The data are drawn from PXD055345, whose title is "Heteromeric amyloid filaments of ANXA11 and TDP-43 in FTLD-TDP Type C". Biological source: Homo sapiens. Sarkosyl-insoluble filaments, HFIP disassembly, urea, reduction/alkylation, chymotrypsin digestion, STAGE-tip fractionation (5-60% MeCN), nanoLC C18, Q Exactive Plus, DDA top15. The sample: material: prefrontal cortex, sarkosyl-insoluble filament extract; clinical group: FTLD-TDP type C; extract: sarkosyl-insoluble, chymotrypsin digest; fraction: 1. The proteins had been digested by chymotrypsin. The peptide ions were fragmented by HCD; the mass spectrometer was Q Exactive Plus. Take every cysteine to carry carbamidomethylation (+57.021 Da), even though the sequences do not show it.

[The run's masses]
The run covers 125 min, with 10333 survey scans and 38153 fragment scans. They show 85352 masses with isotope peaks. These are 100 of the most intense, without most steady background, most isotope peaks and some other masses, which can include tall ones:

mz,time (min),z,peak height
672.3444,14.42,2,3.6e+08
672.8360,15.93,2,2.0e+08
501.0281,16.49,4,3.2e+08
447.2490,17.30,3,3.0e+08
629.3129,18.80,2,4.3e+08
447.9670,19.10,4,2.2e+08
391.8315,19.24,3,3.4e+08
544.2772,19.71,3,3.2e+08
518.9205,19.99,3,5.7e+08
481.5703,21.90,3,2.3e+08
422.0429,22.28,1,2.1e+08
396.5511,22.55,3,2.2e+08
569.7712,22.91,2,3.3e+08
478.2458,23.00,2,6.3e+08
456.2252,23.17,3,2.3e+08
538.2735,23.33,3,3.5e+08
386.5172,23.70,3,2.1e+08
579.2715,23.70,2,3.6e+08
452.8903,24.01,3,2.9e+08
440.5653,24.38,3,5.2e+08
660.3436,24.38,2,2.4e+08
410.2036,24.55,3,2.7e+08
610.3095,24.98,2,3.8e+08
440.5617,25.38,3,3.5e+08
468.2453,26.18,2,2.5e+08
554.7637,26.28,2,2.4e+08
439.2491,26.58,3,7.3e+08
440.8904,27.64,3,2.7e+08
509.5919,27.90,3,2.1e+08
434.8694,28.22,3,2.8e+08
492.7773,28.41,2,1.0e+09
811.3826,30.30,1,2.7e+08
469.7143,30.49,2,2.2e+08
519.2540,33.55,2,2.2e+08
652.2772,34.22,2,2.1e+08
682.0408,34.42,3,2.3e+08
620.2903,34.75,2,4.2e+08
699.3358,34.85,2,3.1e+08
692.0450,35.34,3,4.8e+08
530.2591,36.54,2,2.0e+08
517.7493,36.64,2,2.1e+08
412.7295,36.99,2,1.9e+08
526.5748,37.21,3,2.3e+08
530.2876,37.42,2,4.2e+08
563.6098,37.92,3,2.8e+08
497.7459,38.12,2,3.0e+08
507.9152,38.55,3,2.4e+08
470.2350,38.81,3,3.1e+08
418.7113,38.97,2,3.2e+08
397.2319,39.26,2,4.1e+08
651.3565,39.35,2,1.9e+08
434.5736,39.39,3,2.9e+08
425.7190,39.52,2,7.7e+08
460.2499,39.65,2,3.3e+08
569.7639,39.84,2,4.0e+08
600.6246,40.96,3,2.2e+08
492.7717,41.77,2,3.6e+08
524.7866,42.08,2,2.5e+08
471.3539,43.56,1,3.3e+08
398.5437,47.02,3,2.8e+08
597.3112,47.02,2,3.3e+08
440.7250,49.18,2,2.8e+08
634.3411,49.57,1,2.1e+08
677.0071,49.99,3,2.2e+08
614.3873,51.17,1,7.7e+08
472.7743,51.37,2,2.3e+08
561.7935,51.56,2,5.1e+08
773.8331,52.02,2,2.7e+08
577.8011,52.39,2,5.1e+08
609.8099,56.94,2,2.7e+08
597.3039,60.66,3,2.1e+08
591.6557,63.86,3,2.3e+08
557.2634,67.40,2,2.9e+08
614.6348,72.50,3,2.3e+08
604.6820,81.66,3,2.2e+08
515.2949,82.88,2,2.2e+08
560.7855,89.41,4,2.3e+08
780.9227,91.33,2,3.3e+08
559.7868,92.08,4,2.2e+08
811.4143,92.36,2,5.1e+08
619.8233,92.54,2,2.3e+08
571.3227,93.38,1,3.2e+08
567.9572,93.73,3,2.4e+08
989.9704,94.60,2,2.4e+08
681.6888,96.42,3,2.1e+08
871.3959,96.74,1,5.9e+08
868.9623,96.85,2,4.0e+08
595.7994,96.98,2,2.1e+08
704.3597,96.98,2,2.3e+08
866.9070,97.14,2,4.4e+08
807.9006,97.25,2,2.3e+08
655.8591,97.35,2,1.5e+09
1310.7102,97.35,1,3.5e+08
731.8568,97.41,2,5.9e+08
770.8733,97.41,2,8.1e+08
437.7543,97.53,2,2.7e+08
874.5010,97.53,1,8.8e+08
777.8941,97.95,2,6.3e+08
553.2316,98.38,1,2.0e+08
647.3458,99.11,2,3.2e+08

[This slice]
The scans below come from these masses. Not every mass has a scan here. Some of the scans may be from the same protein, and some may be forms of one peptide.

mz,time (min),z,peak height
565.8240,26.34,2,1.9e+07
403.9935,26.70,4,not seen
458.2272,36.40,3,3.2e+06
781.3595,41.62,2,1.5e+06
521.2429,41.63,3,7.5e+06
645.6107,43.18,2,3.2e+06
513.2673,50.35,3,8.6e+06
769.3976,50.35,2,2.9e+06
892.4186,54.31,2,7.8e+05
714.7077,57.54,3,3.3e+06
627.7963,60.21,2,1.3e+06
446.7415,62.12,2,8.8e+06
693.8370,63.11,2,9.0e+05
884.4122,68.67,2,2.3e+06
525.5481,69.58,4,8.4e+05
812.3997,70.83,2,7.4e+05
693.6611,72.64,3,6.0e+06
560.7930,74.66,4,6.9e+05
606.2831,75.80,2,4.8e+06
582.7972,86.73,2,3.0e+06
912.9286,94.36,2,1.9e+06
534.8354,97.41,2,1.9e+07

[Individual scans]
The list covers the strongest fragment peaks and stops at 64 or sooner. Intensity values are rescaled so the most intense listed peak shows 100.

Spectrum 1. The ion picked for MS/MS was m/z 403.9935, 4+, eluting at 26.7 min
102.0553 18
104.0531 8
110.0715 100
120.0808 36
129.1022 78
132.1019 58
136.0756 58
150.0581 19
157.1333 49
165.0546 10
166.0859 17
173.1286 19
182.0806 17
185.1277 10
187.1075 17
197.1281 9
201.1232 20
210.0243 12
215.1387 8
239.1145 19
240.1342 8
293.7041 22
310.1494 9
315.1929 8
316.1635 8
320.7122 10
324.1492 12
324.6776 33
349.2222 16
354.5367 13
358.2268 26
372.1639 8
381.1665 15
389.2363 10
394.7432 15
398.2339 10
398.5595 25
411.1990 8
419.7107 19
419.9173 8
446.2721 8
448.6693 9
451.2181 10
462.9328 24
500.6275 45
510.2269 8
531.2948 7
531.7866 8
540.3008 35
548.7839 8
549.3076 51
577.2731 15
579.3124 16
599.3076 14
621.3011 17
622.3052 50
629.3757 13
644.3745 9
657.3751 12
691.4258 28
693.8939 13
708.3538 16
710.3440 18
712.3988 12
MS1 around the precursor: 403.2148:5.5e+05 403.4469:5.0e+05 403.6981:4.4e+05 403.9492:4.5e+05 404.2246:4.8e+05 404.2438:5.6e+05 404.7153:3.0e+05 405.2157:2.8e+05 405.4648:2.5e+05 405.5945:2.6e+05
Identified fragments: Y immonium (136.0756), y12 3+ (500.6275), y5 (691.4258), y11 3+ (462.9328), E immonium (102.0553), y1 (182.0806), y6 2+ (394.7432), y11 2+ (693.8939), y10 2+ (629.3757), b6 (712.3988), y10 4+ (315.1929), y10 3+ (419.9173)
Suggested sequence: IIEARELPPKKRY
Est. probability: 99%

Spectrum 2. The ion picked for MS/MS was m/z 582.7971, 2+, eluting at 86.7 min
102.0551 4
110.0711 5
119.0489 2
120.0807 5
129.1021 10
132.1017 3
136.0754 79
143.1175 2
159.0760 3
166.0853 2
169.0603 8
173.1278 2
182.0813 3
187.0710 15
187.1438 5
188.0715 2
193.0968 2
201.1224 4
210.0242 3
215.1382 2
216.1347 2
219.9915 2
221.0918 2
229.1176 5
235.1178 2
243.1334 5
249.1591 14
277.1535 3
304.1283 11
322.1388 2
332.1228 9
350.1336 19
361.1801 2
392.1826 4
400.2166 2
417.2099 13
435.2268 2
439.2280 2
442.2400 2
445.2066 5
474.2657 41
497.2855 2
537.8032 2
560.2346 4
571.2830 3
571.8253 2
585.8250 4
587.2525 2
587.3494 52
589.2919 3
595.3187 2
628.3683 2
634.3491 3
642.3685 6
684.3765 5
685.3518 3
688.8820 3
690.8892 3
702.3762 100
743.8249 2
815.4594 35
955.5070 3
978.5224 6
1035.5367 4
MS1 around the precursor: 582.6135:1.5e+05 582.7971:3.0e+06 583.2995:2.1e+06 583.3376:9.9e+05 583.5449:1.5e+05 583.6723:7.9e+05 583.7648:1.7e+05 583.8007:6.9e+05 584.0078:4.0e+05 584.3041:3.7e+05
Identified fragments: y6 (702.3762), Y immonium (136.0754), y5 (587.3494), y4 (474.2657), y7 (815.4594), b3 (350.1336), b2 (187.0710), internal-YI-CO (249.1591), b3-H2O (332.1228), b2-H2O (169.0603), y8 (978.5224), internal-ID (229.1176), y2-H2O (243.1334), b4-H2O (445.2066), b5-H2O (560.2346), internal-YID (392.1826), internal-ID-CO (201.1224), y9 (1035.5367), a1 (102.0551), a2 (159.0760), y1 (132.1017), y6-NH3 (685.3518), internal-YI (277.1535), a3 (322.1388), internal-GY-CO (193.0968), internal-DLGR (442.2400), internal-GY (221.0918), y3-NH3 (400.2166)
Suggested sequence: EGYIDLGREL
Est. probability: 99%

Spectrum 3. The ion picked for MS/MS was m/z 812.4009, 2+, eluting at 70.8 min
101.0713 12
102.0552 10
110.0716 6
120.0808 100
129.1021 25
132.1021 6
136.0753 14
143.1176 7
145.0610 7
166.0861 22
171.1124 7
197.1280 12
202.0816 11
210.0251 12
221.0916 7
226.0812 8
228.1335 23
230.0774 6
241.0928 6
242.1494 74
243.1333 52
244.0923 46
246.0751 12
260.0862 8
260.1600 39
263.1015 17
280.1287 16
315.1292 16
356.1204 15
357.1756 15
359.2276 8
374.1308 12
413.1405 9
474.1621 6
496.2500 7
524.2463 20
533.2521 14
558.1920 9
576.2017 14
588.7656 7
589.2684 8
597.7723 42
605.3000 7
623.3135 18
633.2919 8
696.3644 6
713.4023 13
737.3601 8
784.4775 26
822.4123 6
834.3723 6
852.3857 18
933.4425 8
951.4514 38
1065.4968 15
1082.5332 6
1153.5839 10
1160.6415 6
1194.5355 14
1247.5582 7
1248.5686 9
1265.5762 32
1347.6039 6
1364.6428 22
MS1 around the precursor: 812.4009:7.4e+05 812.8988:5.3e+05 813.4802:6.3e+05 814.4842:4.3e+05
Identified fragments: y2-H2O (242.1494), y2-NH3 (243.1333), internal-NE (244.0923), b11 2+ (597.7723), y2 (260.1600), b9 (951.4514), b12 (1265.5762), internal-VQ (228.1335), b13 (1364.6428), b5 (524.2463), b8 (852.3857), b6 (623.3135), internal-NEA (315.1292), b10 (1065.4968), b10 2+ (533.2521), b11 (1194.5355), Q immonium (101.0713), internal-ND-CO (202.0816), a1 (102.0552), b12-H2O iso1 (1248.5686), b11-H2O 2+ iso1 (589.2684), b12 2+ (633.2919), b7 (737.3601), y3 (359.2276), internal-NE-H2O (226.0812), b9-H2O (933.4425), internal-AV (171.1124), internal-AV-CO (143.1176), b12-H2O (1247.5582), b11-H2O 2+ (588.7656), a5 (496.2500), b6-H2O (605.3000), b8-H2O (834.3723), internal-ND (230.0774), H immonium (110.0716), y1 (132.1021)
Suggested sequence: EASHVVNDVNEAVQL
Est. probability: 99%

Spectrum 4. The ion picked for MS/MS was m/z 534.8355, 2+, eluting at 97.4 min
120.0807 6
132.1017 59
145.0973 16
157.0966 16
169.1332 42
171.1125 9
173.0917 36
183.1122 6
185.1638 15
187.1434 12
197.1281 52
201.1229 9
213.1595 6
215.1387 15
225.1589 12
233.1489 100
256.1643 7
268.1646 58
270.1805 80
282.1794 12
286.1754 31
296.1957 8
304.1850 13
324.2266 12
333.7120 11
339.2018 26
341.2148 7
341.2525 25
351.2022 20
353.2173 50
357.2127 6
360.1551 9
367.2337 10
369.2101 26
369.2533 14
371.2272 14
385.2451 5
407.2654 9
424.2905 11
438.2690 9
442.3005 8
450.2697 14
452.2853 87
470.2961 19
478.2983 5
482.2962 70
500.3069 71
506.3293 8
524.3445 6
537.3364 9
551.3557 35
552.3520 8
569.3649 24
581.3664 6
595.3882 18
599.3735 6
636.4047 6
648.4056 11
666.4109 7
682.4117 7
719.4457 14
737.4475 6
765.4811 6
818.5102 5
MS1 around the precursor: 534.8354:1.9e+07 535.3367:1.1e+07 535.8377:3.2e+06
Identified fragments: y2 (233.1489), b5-H2O (452.2853), b3 (270.1805), y5 (500.3069), y5-H2O (482.2962), y1 (132.1017), internal-PVA (268.1646), internal-VP (197.1281), internal-VP-CO (169.1332), internal-AT (173.0917), b6-H2O (551.3557), y3-H2O (286.1754), internal-PVAT (369.2101), b6 (569.3649), b5 (470.2961), b2 (157.0966), internal-AT-CO (145.0973), y2-H2O (215.1387), internal-LV-CO (185.1638), internal-GLVT (371.2272), y3 (304.1850), b7-H2O (648.4056), internal-VPVA (367.2337), internal-GL (171.1125), internal-VT (201.1229), internal-VPV (296.1957), a5 (442.3005), b7 (666.4109), y7-H2O (682.4117), internal-VT-H2O (183.1122), y6-H2O (581.3664), b8 (765.4811), y6 (599.3735), internal-LV (213.1595), y4-H2O (385.2451), b9-H2O (818.5102)
Suggested sequence: VGLVTVPVATL
Est. probability: 99%

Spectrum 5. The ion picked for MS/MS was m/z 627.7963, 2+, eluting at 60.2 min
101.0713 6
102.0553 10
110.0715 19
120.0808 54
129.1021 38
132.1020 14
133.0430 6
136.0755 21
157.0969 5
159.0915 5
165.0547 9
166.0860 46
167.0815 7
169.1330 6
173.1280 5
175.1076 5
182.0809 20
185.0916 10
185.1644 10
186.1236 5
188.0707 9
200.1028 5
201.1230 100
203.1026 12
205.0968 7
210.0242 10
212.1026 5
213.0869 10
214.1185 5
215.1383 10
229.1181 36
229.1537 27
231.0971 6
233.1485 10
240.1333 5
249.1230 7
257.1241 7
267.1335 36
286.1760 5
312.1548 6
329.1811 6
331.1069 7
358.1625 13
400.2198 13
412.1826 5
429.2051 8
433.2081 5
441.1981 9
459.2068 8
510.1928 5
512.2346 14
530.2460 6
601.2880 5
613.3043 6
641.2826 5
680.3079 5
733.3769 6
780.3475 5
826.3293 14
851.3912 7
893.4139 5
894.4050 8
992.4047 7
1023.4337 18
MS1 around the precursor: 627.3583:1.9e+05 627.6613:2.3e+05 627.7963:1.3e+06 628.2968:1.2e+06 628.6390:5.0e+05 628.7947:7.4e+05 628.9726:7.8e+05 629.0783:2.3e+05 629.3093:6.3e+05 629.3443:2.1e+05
Identified fragments: a2 (201.1230), F immonium (120.0808), y1 (166.0860), b2 (229.1181), y2 (267.1335), b5-H2O (512.2346), b3 (358.1625), internal-TT (203.1026), E immonium (102.0553), internal-ET-H2O (213.0869), internal-TT-H2O (185.0916), b4-H2O (441.1981), b4 (459.2068), internal-TAQQ (429.2051), internal-QQ (257.1241), y2-H2O (249.1230), Q immonium (101.0713), internal-ET (231.0971), b5 (530.2460), internal-AQ (200.1028), b6-NH3 (641.2826), internal-TT-CO (175.1076)
Suggested sequence: DIETAQQTTTF
Est. probability: 95%

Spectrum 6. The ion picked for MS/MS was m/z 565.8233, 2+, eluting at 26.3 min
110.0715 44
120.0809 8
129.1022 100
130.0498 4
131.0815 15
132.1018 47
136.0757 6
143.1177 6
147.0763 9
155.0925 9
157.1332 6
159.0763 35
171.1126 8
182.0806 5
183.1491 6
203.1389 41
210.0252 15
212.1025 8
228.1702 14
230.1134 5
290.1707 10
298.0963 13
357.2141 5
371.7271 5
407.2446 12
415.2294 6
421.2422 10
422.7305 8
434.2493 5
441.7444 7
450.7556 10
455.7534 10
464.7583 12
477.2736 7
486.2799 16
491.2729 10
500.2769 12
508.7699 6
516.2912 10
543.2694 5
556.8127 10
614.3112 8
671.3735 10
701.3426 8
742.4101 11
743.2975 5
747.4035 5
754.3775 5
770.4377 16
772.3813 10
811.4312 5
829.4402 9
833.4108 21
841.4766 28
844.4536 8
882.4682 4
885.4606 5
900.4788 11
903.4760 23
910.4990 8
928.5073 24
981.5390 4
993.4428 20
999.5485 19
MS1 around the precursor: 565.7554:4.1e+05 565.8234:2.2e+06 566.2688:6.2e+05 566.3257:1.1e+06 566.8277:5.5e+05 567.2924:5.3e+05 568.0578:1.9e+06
Identified fragments: y1 (132.1018), y2 (203.1389), b8 (841.4766), b9 (928.5073), y9 (903.4760), b10 (999.5485), b7 (770.4377), b2 (228.1702), b10 2+ (500.2769), b9 2+ (464.7583), b10-H2O 2+ (491.2729), precursor-H2O 2+ (556.8127), b8 2+ (421.2422), b9-H2O 2+ (455.7534), y3 (290.1707), b6 (671.3735), y10 2+ (516.2912), internal-ASA-H2O (212.1025), b9-H2O (910.4990), y9-H2O (885.4606), internal-ASA (230.1134), b10-H2O (981.5390)
Suggested sequence: VKGKEEVASAL
Est. probability: 99%

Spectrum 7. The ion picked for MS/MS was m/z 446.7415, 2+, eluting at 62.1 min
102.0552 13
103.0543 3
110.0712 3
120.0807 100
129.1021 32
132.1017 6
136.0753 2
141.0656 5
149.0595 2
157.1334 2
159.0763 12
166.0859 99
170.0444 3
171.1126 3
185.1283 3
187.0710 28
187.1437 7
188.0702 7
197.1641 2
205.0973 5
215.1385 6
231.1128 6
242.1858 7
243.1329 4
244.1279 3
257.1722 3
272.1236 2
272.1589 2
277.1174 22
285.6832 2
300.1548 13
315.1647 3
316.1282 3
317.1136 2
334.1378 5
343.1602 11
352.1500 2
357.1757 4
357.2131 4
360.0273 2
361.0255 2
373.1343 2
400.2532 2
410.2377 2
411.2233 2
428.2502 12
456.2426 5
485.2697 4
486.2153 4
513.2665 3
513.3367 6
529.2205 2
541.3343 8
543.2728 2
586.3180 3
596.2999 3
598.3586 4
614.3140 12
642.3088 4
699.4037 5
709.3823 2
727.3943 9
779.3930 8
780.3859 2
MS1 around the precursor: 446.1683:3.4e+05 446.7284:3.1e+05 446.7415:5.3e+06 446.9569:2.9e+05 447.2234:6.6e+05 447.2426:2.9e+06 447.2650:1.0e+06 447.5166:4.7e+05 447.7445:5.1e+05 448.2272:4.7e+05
Identified fragments: F immonium (120.0807), y1 (166.0859), internal-DA (187.0710), y2-H2O (277.1174), internal-DAI (300.1548), E immonium (102.0552), b4 (428.2502), internal-DA-CO (159.0763), b7 (727.3943), y7 (779.3930), b5 (541.3343), b2 (242.1858), a5 (513.3367), y3-H2O (334.1378), a7 (699.4037), b3 (357.2131), internal-DAIG (357.1757), b6 (598.3586), internal-KD (244.1279), internal-IG (171.1126), internal-AI (185.1283), internal-KDA (315.1647), b4-NH3 (411.2233), a4 (400.2532), y3 (352.1500), b7-H2O (709.3823), b4-H2O (410.2377), internal-AI-CO (157.1334)
Suggested sequence: LKDAIGEF
Est. probability: 95%

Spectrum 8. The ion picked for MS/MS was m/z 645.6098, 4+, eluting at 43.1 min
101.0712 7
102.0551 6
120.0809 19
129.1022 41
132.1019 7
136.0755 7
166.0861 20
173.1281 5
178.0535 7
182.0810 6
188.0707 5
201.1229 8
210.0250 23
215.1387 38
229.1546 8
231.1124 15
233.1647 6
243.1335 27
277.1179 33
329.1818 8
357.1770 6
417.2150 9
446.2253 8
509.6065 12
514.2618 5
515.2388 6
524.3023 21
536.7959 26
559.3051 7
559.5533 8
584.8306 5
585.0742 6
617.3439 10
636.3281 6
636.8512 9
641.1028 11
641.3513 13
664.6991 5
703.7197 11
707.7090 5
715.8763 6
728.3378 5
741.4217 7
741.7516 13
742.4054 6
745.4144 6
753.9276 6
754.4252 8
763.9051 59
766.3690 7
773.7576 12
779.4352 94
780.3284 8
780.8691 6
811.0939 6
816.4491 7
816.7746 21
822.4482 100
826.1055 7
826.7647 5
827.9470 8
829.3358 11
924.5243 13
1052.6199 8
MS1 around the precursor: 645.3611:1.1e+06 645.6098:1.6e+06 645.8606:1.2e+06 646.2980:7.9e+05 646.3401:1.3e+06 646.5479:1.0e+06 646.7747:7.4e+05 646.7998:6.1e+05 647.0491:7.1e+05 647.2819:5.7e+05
Identified fragments: y21 3+ (822.4482), y20 3+ (779.4352), y13 2+ (763.9051), a2 (215.1387), b2 (243.1335), y9 2+ (536.7959), precursor-NH3 4+ iso1 (641.3513), y19 3+ iso1 (741.7516), b8 (924.5243), y13 3+ (509.6065), precursor-NH3 4+ (641.1028), y18 3+ (703.7197), b6 (754.4252), y14 2+ (827.9470), a3 (329.1818), b9 (1052.6199), y1 (132.1019), y5 (559.3051), b21 3+ (816.4491), y19 3+ (741.4217), Q immonium (101.0712), b13 2+ (753.9276), b3 (357.1770), E immonium (102.0551), b19 3+ (745.4144), y20 4+ (584.8306)
Suggested sequence: IENLQRAVKPNKDNSRRVDNVL isolated at M+1
Est. probability: 99%

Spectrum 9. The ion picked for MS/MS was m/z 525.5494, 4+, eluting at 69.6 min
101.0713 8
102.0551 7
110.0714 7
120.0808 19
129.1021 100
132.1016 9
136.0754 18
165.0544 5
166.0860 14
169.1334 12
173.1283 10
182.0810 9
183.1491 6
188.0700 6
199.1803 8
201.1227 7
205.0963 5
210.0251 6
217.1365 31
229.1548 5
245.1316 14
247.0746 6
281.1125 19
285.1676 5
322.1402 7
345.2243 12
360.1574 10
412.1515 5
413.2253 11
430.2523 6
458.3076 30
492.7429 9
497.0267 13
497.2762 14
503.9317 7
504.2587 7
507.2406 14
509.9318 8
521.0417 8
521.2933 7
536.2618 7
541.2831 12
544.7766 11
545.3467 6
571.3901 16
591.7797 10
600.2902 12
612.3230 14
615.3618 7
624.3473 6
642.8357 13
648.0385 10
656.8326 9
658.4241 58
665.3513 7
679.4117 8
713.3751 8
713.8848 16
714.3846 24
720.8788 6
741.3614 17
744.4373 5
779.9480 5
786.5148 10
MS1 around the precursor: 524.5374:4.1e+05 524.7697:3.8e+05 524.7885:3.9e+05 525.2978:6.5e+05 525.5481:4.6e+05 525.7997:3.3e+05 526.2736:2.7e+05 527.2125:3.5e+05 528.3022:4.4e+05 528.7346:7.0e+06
Identified fragments: y6 (658.4241), y4 (458.3076), b6 (741.3614), y5 (571.3901), b5 (612.3230), y3 (345.2243), b4 (541.2831), b10 2+ (600.2902), b3 (413.2253), y7 (786.5148), b10-NH3 2+ (591.7797), y1 (132.1016), b8 2+ (492.7429), b11 2+ (656.8326), y12 2+ (679.4117), b13 3+ (509.9318), precursor-NH3 4+ (521.0417), Q immonium (101.0713), b9 2+ (536.2618), y11 2+ (615.3618), precursor-NH3 4+ iso1 (521.2933), E immonium (102.0551), b12 2+ (720.8788), b2 (285.1676)
Suggested sequence: RQQQAEKDSQIKSIIGRL isolated at M+1
Est. probability: 99%

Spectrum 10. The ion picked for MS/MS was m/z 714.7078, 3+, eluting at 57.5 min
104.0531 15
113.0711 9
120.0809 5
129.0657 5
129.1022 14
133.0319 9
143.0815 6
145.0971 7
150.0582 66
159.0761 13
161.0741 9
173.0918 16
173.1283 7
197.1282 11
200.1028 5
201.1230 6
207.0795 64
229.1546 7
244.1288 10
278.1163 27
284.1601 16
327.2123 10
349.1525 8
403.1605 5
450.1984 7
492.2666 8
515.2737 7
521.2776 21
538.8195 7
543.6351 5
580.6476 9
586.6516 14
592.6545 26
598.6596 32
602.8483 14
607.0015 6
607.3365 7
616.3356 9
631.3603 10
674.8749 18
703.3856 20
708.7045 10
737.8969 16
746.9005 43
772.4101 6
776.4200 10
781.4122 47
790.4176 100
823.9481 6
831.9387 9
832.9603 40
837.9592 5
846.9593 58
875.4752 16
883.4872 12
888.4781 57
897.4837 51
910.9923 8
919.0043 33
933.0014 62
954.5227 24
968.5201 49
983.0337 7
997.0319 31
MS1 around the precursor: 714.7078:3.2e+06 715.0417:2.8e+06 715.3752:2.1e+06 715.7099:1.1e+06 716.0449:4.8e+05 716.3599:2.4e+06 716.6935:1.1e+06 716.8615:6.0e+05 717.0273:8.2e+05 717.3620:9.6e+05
Identified fragments: b17 2+ (790.4176), y1 (150.0582), y2 (207.0795), b20 2+ (933.0014), b18 2+ (846.9593), b19-H2O 2+ (888.4781), b19 2+ (897.4837), b21 2+ (968.5201), b17-H2O 2+ (781.4122), b16 2+ (746.9005), b22 2+ (997.0319), y3 (278.1163), b15 2+ (703.3856), b14 2+ (674.8749), b16-H2O 2+ (737.8969), internal-TA (173.0918), M immonium (104.0531), b12 2+ (602.8483), precursor-H2O 3+ (708.7045), b3 (327.2123), internal-TAA (244.1288), b13 2+ (631.3603), y4 (349.1525), y5 (450.1984), b11 2+ (538.8195), internal-LS-CO (173.1283), internal-TA-CO (145.0971), internal-AA (143.0815), internal-LS (201.1230), internal-AAG (200.1028), b18-H2O 2+ (837.9592), internal-AG (129.0657)
Suggested sequence: GLRPAPAGRLSQGSGSSITAAGM
Est. probability: 99%

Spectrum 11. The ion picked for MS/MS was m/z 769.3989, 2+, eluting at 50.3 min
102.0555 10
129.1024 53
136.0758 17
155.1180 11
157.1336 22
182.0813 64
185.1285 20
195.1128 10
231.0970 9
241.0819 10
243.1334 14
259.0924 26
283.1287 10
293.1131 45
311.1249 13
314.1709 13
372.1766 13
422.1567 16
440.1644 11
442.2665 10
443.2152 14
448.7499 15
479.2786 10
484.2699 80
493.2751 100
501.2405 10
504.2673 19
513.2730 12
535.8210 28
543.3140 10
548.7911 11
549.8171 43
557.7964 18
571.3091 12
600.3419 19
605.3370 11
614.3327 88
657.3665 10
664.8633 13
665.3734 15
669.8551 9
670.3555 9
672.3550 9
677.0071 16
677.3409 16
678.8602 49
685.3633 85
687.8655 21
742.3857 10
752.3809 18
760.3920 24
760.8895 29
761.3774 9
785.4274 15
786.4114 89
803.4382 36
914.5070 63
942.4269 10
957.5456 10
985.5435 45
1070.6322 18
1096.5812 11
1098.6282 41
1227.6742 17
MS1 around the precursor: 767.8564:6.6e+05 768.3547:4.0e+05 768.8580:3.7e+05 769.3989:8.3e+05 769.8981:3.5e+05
Identified fragments: b9 2+ (493.2751), b7 (786.4114), b6 (685.3633), b9-H2O 2+ (484.2699), y1 (182.0813), b8 (914.5070), b12 2+ (678.8602), y2-H2O (293.1131), b9 (985.5435), b10 2+ (549.8171), b10 (1098.6282), precursor-NH3 2+ (760.8895), internal-EE (259.0924), precursor-H2O 2+ (760.3920), internal-LA-CO (157.1336), internal-LA (185.1285), a10 (1070.6322), y6 (752.3809), b11 (1227.6742), Y immonium (136.0758), y3-H2O (422.1567), b8-H2O 2+ (448.7499), internal-AIEE (443.2152), internal-IE (243.1334), internal-IEE (372.1766), internal-AIE (314.1709), y2 (311.1249), y3 (440.1644), b11-H2O 2+ (605.3370), a6 (657.3665), a9 (957.5456), E immonium (102.0555), b4 (501.2405), internal-EE-H2O (241.0819), internal-KAIE (442.2665), b12-H2O 2+ iso1 (670.3555), b12-H2O 2+ (669.8551), internal-EE-CO (231.0970)
Suggested sequence: RENTLATKAIEEY
Est. probability: 99%

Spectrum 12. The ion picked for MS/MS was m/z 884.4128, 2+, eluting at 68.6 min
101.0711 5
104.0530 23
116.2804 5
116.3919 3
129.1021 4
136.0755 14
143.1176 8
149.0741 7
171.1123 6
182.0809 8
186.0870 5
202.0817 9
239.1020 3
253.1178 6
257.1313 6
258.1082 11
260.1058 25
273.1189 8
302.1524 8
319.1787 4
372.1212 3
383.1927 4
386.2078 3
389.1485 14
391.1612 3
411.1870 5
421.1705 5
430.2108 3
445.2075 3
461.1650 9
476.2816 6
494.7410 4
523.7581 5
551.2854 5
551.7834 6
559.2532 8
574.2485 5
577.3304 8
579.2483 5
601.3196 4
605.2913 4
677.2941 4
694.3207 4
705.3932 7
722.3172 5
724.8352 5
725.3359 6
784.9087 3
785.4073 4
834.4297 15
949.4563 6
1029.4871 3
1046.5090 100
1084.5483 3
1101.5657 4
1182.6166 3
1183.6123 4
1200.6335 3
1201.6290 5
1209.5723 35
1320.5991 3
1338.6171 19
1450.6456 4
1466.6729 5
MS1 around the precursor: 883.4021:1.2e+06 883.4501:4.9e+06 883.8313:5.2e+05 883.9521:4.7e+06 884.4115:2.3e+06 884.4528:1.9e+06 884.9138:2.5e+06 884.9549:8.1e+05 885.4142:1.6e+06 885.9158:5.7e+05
Identified fragments: y9 (1046.5090), y10 (1209.5723), internal-MQ (260.1058), M immonium (104.0530), y11 (1338.6171), y7 (834.4297), Y immonium (136.0755), internal-MQE (389.1485), internal-QE (258.1082), b3 (302.1524), b5 (559.2532), y5 (577.3304), a2 (143.1176), y6 (705.3932), b2 (171.1123), y4 (476.2816), y8 (949.4563), y12-H2O 2+ iso1 (725.3359), y12-H2O 2+ (724.8352), y9 2+ (523.7581), y12 (1466.6729), internal-QEY (421.1705), b6 (722.3172), Q immonium (101.0711), y10 2+ (605.2913), a6 (694.3207), b4 (430.2108), y9-NH3 (1029.4871), y11-H2O (1320.5991)
Suggested sequence: GLMQEYPDEQTSRTL
Est. probability: 99%

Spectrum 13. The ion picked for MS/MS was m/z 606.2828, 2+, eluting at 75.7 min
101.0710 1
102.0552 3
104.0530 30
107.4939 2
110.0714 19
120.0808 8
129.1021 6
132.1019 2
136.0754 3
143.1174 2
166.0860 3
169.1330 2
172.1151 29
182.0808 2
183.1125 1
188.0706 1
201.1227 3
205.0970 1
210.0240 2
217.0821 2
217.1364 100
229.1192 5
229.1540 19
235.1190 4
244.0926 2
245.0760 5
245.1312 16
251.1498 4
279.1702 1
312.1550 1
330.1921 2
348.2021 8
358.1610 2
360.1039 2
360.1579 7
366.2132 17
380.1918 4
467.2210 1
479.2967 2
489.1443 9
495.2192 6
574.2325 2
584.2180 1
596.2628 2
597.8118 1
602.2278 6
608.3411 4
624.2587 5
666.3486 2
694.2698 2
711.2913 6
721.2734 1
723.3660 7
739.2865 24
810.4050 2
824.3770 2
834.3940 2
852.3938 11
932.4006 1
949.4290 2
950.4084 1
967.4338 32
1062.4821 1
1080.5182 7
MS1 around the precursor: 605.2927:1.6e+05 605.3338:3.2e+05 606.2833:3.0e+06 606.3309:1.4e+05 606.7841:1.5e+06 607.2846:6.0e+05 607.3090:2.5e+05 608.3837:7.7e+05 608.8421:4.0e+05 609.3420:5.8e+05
Identified fragments: a2 (217.1364), y8 (967.4338), M immonium (104.0530), H immonium (110.0714), y2 (229.1540), y3 (366.2132), b2 (245.1312), internal-DEDE (489.1443), y3-H2O (348.2021), y9 (1080.5182), y6 (723.3660), b3 (360.1579), internal-DEIH (495.2192), internal-DE (245.0760), internal-LD (229.1192), internal-EIH (380.1918), y5 (608.3411), internal-HP (235.1190), internal-IH (251.1498), E immonium (102.0552), internal-LD-CO (201.1227), y4 (479.2967), internal-DED (360.1039), internal-LDE (358.1610), y7-H2O (834.3940), y1 (132.1019), internal-DE-CO (217.0821), y8-H2O (949.4290)
Suggested sequence: MLDEDEIHPL
Est. probability: 99%

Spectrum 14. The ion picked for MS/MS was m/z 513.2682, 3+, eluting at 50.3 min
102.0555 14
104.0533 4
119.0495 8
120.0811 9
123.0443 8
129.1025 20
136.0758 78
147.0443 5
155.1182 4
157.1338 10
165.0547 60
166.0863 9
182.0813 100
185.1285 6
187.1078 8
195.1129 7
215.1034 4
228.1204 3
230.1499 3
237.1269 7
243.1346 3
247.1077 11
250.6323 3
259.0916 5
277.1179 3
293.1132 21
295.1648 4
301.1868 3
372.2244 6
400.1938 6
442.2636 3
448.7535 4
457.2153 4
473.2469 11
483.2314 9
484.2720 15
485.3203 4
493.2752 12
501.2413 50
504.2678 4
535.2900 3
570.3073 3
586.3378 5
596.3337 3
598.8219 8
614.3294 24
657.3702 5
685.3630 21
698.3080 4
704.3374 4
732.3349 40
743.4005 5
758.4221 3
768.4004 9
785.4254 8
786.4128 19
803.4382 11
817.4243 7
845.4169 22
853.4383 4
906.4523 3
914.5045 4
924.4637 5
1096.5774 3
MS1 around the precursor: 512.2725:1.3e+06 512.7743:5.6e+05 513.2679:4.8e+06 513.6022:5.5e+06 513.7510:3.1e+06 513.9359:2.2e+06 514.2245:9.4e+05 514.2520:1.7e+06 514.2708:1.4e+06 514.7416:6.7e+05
Same neutral mass as scan 11, in a different charge state and at about the same time. Recurring here: scan 11's b4, b6, b7, b8, b9 2+ and y1.
Identified fragments: y1 (182.0813), Y immonium (136.0758), b4 (501.2413), b5 (614.3294), y2-H2O (293.1132), b6 (685.3630), b7 (786.4128), b9-H2O 2+ (484.2720), E immonium (102.0555), b9 2+ (493.2752), a4 (473.2469), internal-LA-CO (157.1338), b7-H2O (768.4004), b4-H2O (483.2314), b3 (400.1938), internal-LA (185.1285), internal-ATKA (372.2244), y8 (924.4637), internal-EE (259.0916), a6 (657.3702), y7 (853.4383), b8 (914.5045), b8-H2O 2+ (448.7535), internal-ATK (301.1868), internal-TK (230.1499), internal-IE (243.1346), y8-H2O (906.4523), internal-KAIE (442.2636)
Suggested sequence: RENTLATKAIEEY
Est. probability: 99%

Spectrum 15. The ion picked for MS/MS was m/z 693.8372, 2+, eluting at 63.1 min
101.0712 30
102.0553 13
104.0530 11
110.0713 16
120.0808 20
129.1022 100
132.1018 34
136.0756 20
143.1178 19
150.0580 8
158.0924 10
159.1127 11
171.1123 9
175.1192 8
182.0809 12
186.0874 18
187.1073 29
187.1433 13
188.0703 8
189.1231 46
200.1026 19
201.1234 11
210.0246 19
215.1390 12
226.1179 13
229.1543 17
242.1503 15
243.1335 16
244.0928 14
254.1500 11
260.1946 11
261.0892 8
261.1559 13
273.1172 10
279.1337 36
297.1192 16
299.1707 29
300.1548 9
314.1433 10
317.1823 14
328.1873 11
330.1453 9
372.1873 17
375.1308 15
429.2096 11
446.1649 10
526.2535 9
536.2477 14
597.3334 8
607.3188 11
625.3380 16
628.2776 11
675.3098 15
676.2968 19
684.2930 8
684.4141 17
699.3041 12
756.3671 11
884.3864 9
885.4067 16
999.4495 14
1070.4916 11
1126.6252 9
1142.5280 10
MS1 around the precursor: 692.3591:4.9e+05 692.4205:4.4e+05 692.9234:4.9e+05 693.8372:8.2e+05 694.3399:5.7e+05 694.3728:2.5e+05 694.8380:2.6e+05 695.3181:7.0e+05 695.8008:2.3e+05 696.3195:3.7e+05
Identified fragments: y2 (189.1231), y1 (132.1018), Q immonium (101.0712), y3-H2O (299.1707), b2 (187.1073), b4 (372.1873), b9 (885.4067), b7 (625.3380), internal-MEN (375.1308), b10 (999.4495), y3 (317.1823), E immonium (102.0553), b3-H2O (226.1179), b5 (429.2096), M immonium (104.0530), b7-H2O (607.3188), internal-GPV (254.1500), a2 (159.1127), b11 (1070.4916), b8 (756.3671), internal-SGQ (273.1172), internal-NAQ (314.1433), b6 (526.2535), y3-NH3 (300.1548), y2-H2O (171.1123), a7 (597.3334)
Suggested sequence: VSGQGPVMENAQGL
Est. probability: 99%

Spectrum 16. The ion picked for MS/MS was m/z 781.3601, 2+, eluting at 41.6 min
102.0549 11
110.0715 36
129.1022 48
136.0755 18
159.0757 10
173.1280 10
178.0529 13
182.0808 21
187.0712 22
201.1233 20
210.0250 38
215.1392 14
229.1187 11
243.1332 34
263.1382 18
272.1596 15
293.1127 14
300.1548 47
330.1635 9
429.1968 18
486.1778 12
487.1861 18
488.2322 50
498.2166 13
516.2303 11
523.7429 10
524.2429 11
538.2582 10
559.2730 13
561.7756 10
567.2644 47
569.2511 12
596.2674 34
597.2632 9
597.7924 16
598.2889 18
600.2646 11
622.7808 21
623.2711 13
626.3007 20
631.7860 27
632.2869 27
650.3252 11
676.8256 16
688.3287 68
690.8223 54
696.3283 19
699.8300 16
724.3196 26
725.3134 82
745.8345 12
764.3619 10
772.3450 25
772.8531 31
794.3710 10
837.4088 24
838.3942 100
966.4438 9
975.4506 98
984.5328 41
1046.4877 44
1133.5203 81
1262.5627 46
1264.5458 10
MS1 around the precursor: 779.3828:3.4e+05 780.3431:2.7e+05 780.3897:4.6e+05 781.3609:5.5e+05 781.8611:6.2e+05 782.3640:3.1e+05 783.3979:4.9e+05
Identified fragments: y6 (838.3942), y7 (975.4506), y5 (725.3134), y9 (1133.5203), y11 2+ (688.3287), b12 2+ (690.8223), y7 2+ (488.2322), b3 (300.1548), y9 2+ (567.2644), y10 (1262.5627), y8 (1046.4877), H immonium (110.0715), internal-IE (243.1332), y4 (596.2674), precursor-NH3 2+ (772.8531), y10 2+ iso1 (632.2869), y10 2+ (631.7860), b7 (724.3196), b8 (837.4088), b2 (187.0712), y1 (182.0808), y10-H2O 2+ (622.7808), internal-DI-CO (201.1233), b11 2+ (626.3007), a7 (696.3283), Y immonium (136.0755), b4 (429.1968), a3 (272.1596), y2-H2O (293.1127), internal-IE-CO (215.1392), y10-NH3 2+ (623.2711), b5-H2O (498.2166), b6-H2O (569.2511), y12 2+ (745.8345), E immonium (102.0549), y8 2+ iso1 (524.2429), b5 (516.2303), internal-DI (229.1187), a2 (159.0757), b10 2+ (561.7756), y8 2+ (523.7429), internal-IES (330.1635), b9 (966.4438)
Suggested sequence: ADIESAHIEREEY
Est. probability: 99%

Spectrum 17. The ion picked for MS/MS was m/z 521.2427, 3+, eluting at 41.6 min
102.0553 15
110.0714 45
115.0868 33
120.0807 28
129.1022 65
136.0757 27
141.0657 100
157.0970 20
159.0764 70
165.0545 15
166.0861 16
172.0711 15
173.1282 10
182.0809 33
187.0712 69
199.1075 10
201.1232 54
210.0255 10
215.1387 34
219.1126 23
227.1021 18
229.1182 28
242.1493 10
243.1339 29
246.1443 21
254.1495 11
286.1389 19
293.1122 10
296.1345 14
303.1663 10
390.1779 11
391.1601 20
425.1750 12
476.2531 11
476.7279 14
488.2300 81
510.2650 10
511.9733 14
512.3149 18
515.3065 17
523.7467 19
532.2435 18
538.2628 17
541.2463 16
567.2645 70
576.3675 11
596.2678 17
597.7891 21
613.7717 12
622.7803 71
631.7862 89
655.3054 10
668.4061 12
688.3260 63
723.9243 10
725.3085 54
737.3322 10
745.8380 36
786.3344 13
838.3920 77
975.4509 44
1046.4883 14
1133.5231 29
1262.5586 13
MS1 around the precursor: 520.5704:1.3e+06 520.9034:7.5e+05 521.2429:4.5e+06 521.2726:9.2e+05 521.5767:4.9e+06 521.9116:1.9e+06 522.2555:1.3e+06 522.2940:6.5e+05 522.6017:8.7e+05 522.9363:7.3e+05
The same neutral mass as scan 16, in a different charge state and at about the same time. The peaks in common include that scan's y8, y8 2+, y9, y9 2+, y10, y10 2+, y11 2+ and y12 2+.
Identified fragments: y10 2+ (631.7862), y7 2+ (488.2300), y6 (838.3920), y10-H2O 2+ (622.7803), a2 (159.0764), y9 2+ (567.2645), b2 (187.0712), y11 2+ (688.3260), y5 (725.3085), internal-DI-CO (201.1232), H immonium (110.0714), y7 (975.4509), y12 2+ (745.8380), internal-IE-CO (215.1387), y1 (182.0809), internal-IE (243.1339), y9 (1133.5231), internal-DI (229.1182), Y immonium (136.0757), y8 2+ (523.7467), y4 (596.2678), E immonium (102.0553), internal-SAH (296.1345), y8 (1046.4883), y10 (1262.5586), internal-ESAH (425.1750), y12-NH3 2+ (737.3322), y2-H2O (293.1122)
Suggested sequence: ADIESAHIEREEY
Est. probability: 99%

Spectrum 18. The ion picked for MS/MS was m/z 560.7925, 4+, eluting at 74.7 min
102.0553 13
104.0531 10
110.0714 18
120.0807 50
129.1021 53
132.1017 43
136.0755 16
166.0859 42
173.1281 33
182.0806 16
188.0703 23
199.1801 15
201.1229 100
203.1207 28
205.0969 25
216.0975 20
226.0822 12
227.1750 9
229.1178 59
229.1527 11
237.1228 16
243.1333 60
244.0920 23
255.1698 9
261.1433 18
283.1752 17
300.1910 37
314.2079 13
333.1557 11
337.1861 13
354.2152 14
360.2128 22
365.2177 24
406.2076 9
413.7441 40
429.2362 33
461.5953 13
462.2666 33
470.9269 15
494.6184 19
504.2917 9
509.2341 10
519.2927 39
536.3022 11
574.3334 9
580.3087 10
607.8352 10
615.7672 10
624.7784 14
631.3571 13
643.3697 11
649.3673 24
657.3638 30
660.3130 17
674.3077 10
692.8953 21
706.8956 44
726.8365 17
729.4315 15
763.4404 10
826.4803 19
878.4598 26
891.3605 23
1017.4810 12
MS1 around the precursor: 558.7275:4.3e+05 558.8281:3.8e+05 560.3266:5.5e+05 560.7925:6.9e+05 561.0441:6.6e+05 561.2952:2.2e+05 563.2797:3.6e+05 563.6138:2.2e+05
Identified fragments: y1 (132.1017), H immonium (110.0714), b6 (660.3130), Y immonium (136.0755), b12 2+ (624.7784), E immonium (102.0553), y3-H2O (314.2079), b9 (1017.4810), b13 2+ (674.3077), b9 2+ (509.2341), b12-H2O 2+ (615.7672), y2-H2O (227.1750)
Suggested sequence: HGYSKSEDLSSGVPKPPAASIL
Est. probability: 60%
Probably mixed in: RSELERESKVVVPPLPGKAF, charge 4, m/z 560.32; its peaks: y1 (166.0859), y2 (237.1228), y3 (365.2177), y5 (519.2927), y7 (729.4315), y8 (826.4803)

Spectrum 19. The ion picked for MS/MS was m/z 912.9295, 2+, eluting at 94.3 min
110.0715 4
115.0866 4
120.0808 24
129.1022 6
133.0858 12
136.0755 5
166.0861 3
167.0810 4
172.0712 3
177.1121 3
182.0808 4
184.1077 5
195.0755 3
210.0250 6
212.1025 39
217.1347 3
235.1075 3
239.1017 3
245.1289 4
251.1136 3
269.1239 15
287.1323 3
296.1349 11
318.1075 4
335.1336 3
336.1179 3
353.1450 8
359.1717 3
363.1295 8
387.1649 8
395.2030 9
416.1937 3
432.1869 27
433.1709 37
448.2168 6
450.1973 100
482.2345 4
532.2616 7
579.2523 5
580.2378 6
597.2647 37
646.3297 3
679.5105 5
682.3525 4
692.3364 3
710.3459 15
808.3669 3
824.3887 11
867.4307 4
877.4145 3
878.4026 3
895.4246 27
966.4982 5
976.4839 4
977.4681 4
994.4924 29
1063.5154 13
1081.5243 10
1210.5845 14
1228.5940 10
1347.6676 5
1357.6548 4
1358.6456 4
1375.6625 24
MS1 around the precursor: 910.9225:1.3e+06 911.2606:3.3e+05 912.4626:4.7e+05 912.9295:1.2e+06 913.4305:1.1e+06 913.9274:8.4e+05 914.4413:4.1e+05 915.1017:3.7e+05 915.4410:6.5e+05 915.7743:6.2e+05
Identified fragments: y4 (450.1973), internal-PN (212.1025), b6 (597.2647), y4-NH3 (433.1709), b10 (994.4924), b9 (895.4246), y4-H2O (432.1869), b13 (1375.6625), F immonium (120.0808), b7 (710.3459), internal-PNG (269.1239), b12-H2O (1210.5845), b11-H2O (1063.5154), b8 (824.3887), b3 (296.1349), b12 (1228.5940), b11 (1081.5243), b4 (395.2030), y3 (353.1450), b11-H2O 2+ (532.2616), b9 2+ (448.2168), y5-NH3 (580.2378), Y immonium (136.0755), a13 (1347.6676), internal-PN-CO (184.1077), a10 (966.4982), b6-H2O (579.2523), b13-NH3 (1358.6456), b10-H2O (976.4839), y1 (182.0808), a9 (867.4307), b5 (482.2345), b10-NH3 (977.4681), b13-H2O (1357.6548), a7 (682.3525), internal-FP (245.1289), H immonium (110.0715), internal-NG (172.0712), y3-NH3 (336.1179), b9-H2O (877.4145), b9-NH3 (878.4026), b7-H2O (692.3364), internal-FPN (359.1717), internal-SF (235.1075), internal-FPNG (416.1937), internal-FP-CO (217.1347), y3-H2O (335.1336), y2 (239.1017)
Suggested sequence: TGHVSDINAVSFFPNGY
Est. probability: 99%

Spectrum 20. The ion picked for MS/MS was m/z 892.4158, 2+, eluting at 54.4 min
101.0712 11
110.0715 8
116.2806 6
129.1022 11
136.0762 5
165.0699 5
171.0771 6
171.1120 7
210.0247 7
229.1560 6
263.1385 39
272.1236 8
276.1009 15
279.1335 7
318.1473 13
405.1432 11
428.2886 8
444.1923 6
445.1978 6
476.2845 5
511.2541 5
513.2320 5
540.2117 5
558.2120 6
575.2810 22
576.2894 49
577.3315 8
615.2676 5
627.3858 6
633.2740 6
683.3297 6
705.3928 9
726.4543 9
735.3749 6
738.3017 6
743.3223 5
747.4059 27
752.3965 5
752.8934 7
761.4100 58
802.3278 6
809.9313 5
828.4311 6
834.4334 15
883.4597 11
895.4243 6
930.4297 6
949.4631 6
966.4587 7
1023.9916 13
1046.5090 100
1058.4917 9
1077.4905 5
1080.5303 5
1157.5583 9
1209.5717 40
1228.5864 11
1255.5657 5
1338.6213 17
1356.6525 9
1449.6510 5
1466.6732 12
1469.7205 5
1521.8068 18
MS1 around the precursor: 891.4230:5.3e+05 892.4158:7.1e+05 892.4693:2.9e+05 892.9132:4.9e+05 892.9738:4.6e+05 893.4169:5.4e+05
Compared with scan 12, this peptide measures about 16.01 Da heavier. The peaks in common include that scan's y5, y6, y7, y8, y9, y10, y11 and y12.
Identified fragments: y9 (1046.5090), y10 (1209.5717), y11 (1338.6213), y7 (834.4334), b3 (318.1473), y12 (1466.6732), Q immonium (101.0712), internal-M[Oxidation]QE (405.1432), y6 (705.3928), y5 (577.3315), b2 (171.1120), b5-NH3 (558.2120), b6 (738.3017), y8 (949.4631), y4 (476.2845), b5-CH4SO (511.2541), Y immonium (136.0762), y12-NH3 (1449.6510)
Suggested sequence: GLM[Oxidation]QEYPDEQTSRTL
Est. probability: 90%

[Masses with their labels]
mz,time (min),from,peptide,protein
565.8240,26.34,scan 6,VKGKEEVASAL,SYNGAP1
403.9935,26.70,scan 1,IIEARELPPKKRY,SYNGAP1
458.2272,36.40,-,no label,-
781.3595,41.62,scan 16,ADIESAHIEREEY,SYNGAP1
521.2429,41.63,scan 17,ADIESAHIEREEY,SYNGAP1
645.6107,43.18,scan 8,IENLQRAVKPNKDNSRRVDNVL isolated at M+1,SYNGAP1
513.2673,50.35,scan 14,RENTLATKAIEEY,SYNGAP1 (or a close relative)
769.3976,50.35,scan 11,RENTLATKAIEEY,SYNGAP1 (or a close relative)
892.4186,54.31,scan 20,GLM[Oxidation]QEYPDEQTSRTL,SYNGAP1
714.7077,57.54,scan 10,GLRPAPAGRLSQGSGSSITAAGM,SYNGAP1
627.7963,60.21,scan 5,DIETAQQTTTF,GNB4
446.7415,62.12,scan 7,LKDAIGEF,SYNGAP1
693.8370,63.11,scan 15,VSGQGPVMENAQGL,HDHD5
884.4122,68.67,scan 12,GLMQEYPDEQTSRTL,SYNGAP1
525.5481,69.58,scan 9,RQQQAEKDSQIKSIIGRL isolated at M+1,SYNGAP1
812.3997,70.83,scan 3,EASHVVNDVNEAVQL,HDHD5
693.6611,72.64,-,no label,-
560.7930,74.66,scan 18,HGYSKSEDLSSGVPKPPAASIL (uncertain),"SYNGAP1, if the peptide is right"
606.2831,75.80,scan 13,MLDEDEIHPL,SYNGAP1
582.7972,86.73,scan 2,EGYIDLGREL,SYNGAP1 (or a close relative)
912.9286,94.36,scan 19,TGHVSDINAVSFFPNGY,GNB4
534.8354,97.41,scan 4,VGLVTVPVATL,SYNGAP1

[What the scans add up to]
- Scans 1, 2, 4, 6, 7, 8, 9, 10, 11, 12, 13, 14, 16, 17 and 20: 12 peptides of Ras/Rap GTPase-activating protein SynGAP (SYNGAP1, Q96PV0). These scans cover residues 58-67, 243-264, 268-280, 343-353, 441-451, 485-497, 506-513, 609-623, 680-689, 882-904, 1166-1178 and 1249-1266 of its 1343 residues. 2 of the peptides could also come from a close relative. Scan 18 may belong here too.
- Scans 3 and 15: 2 peptides of Haloacid dehalogenase-like hydrolase domain-containing 5 (HDHD5, Q9BXW7). These scans cover residues 136-149 and 399-413 of its 423 residues.
- Scans 5 and 19: 2 peptides of Guanine nucleotide-binding protein subunit beta-4 (GNB4, Q9HAV0). These scans cover residues 170-180 and 223-239 of its 340 residues.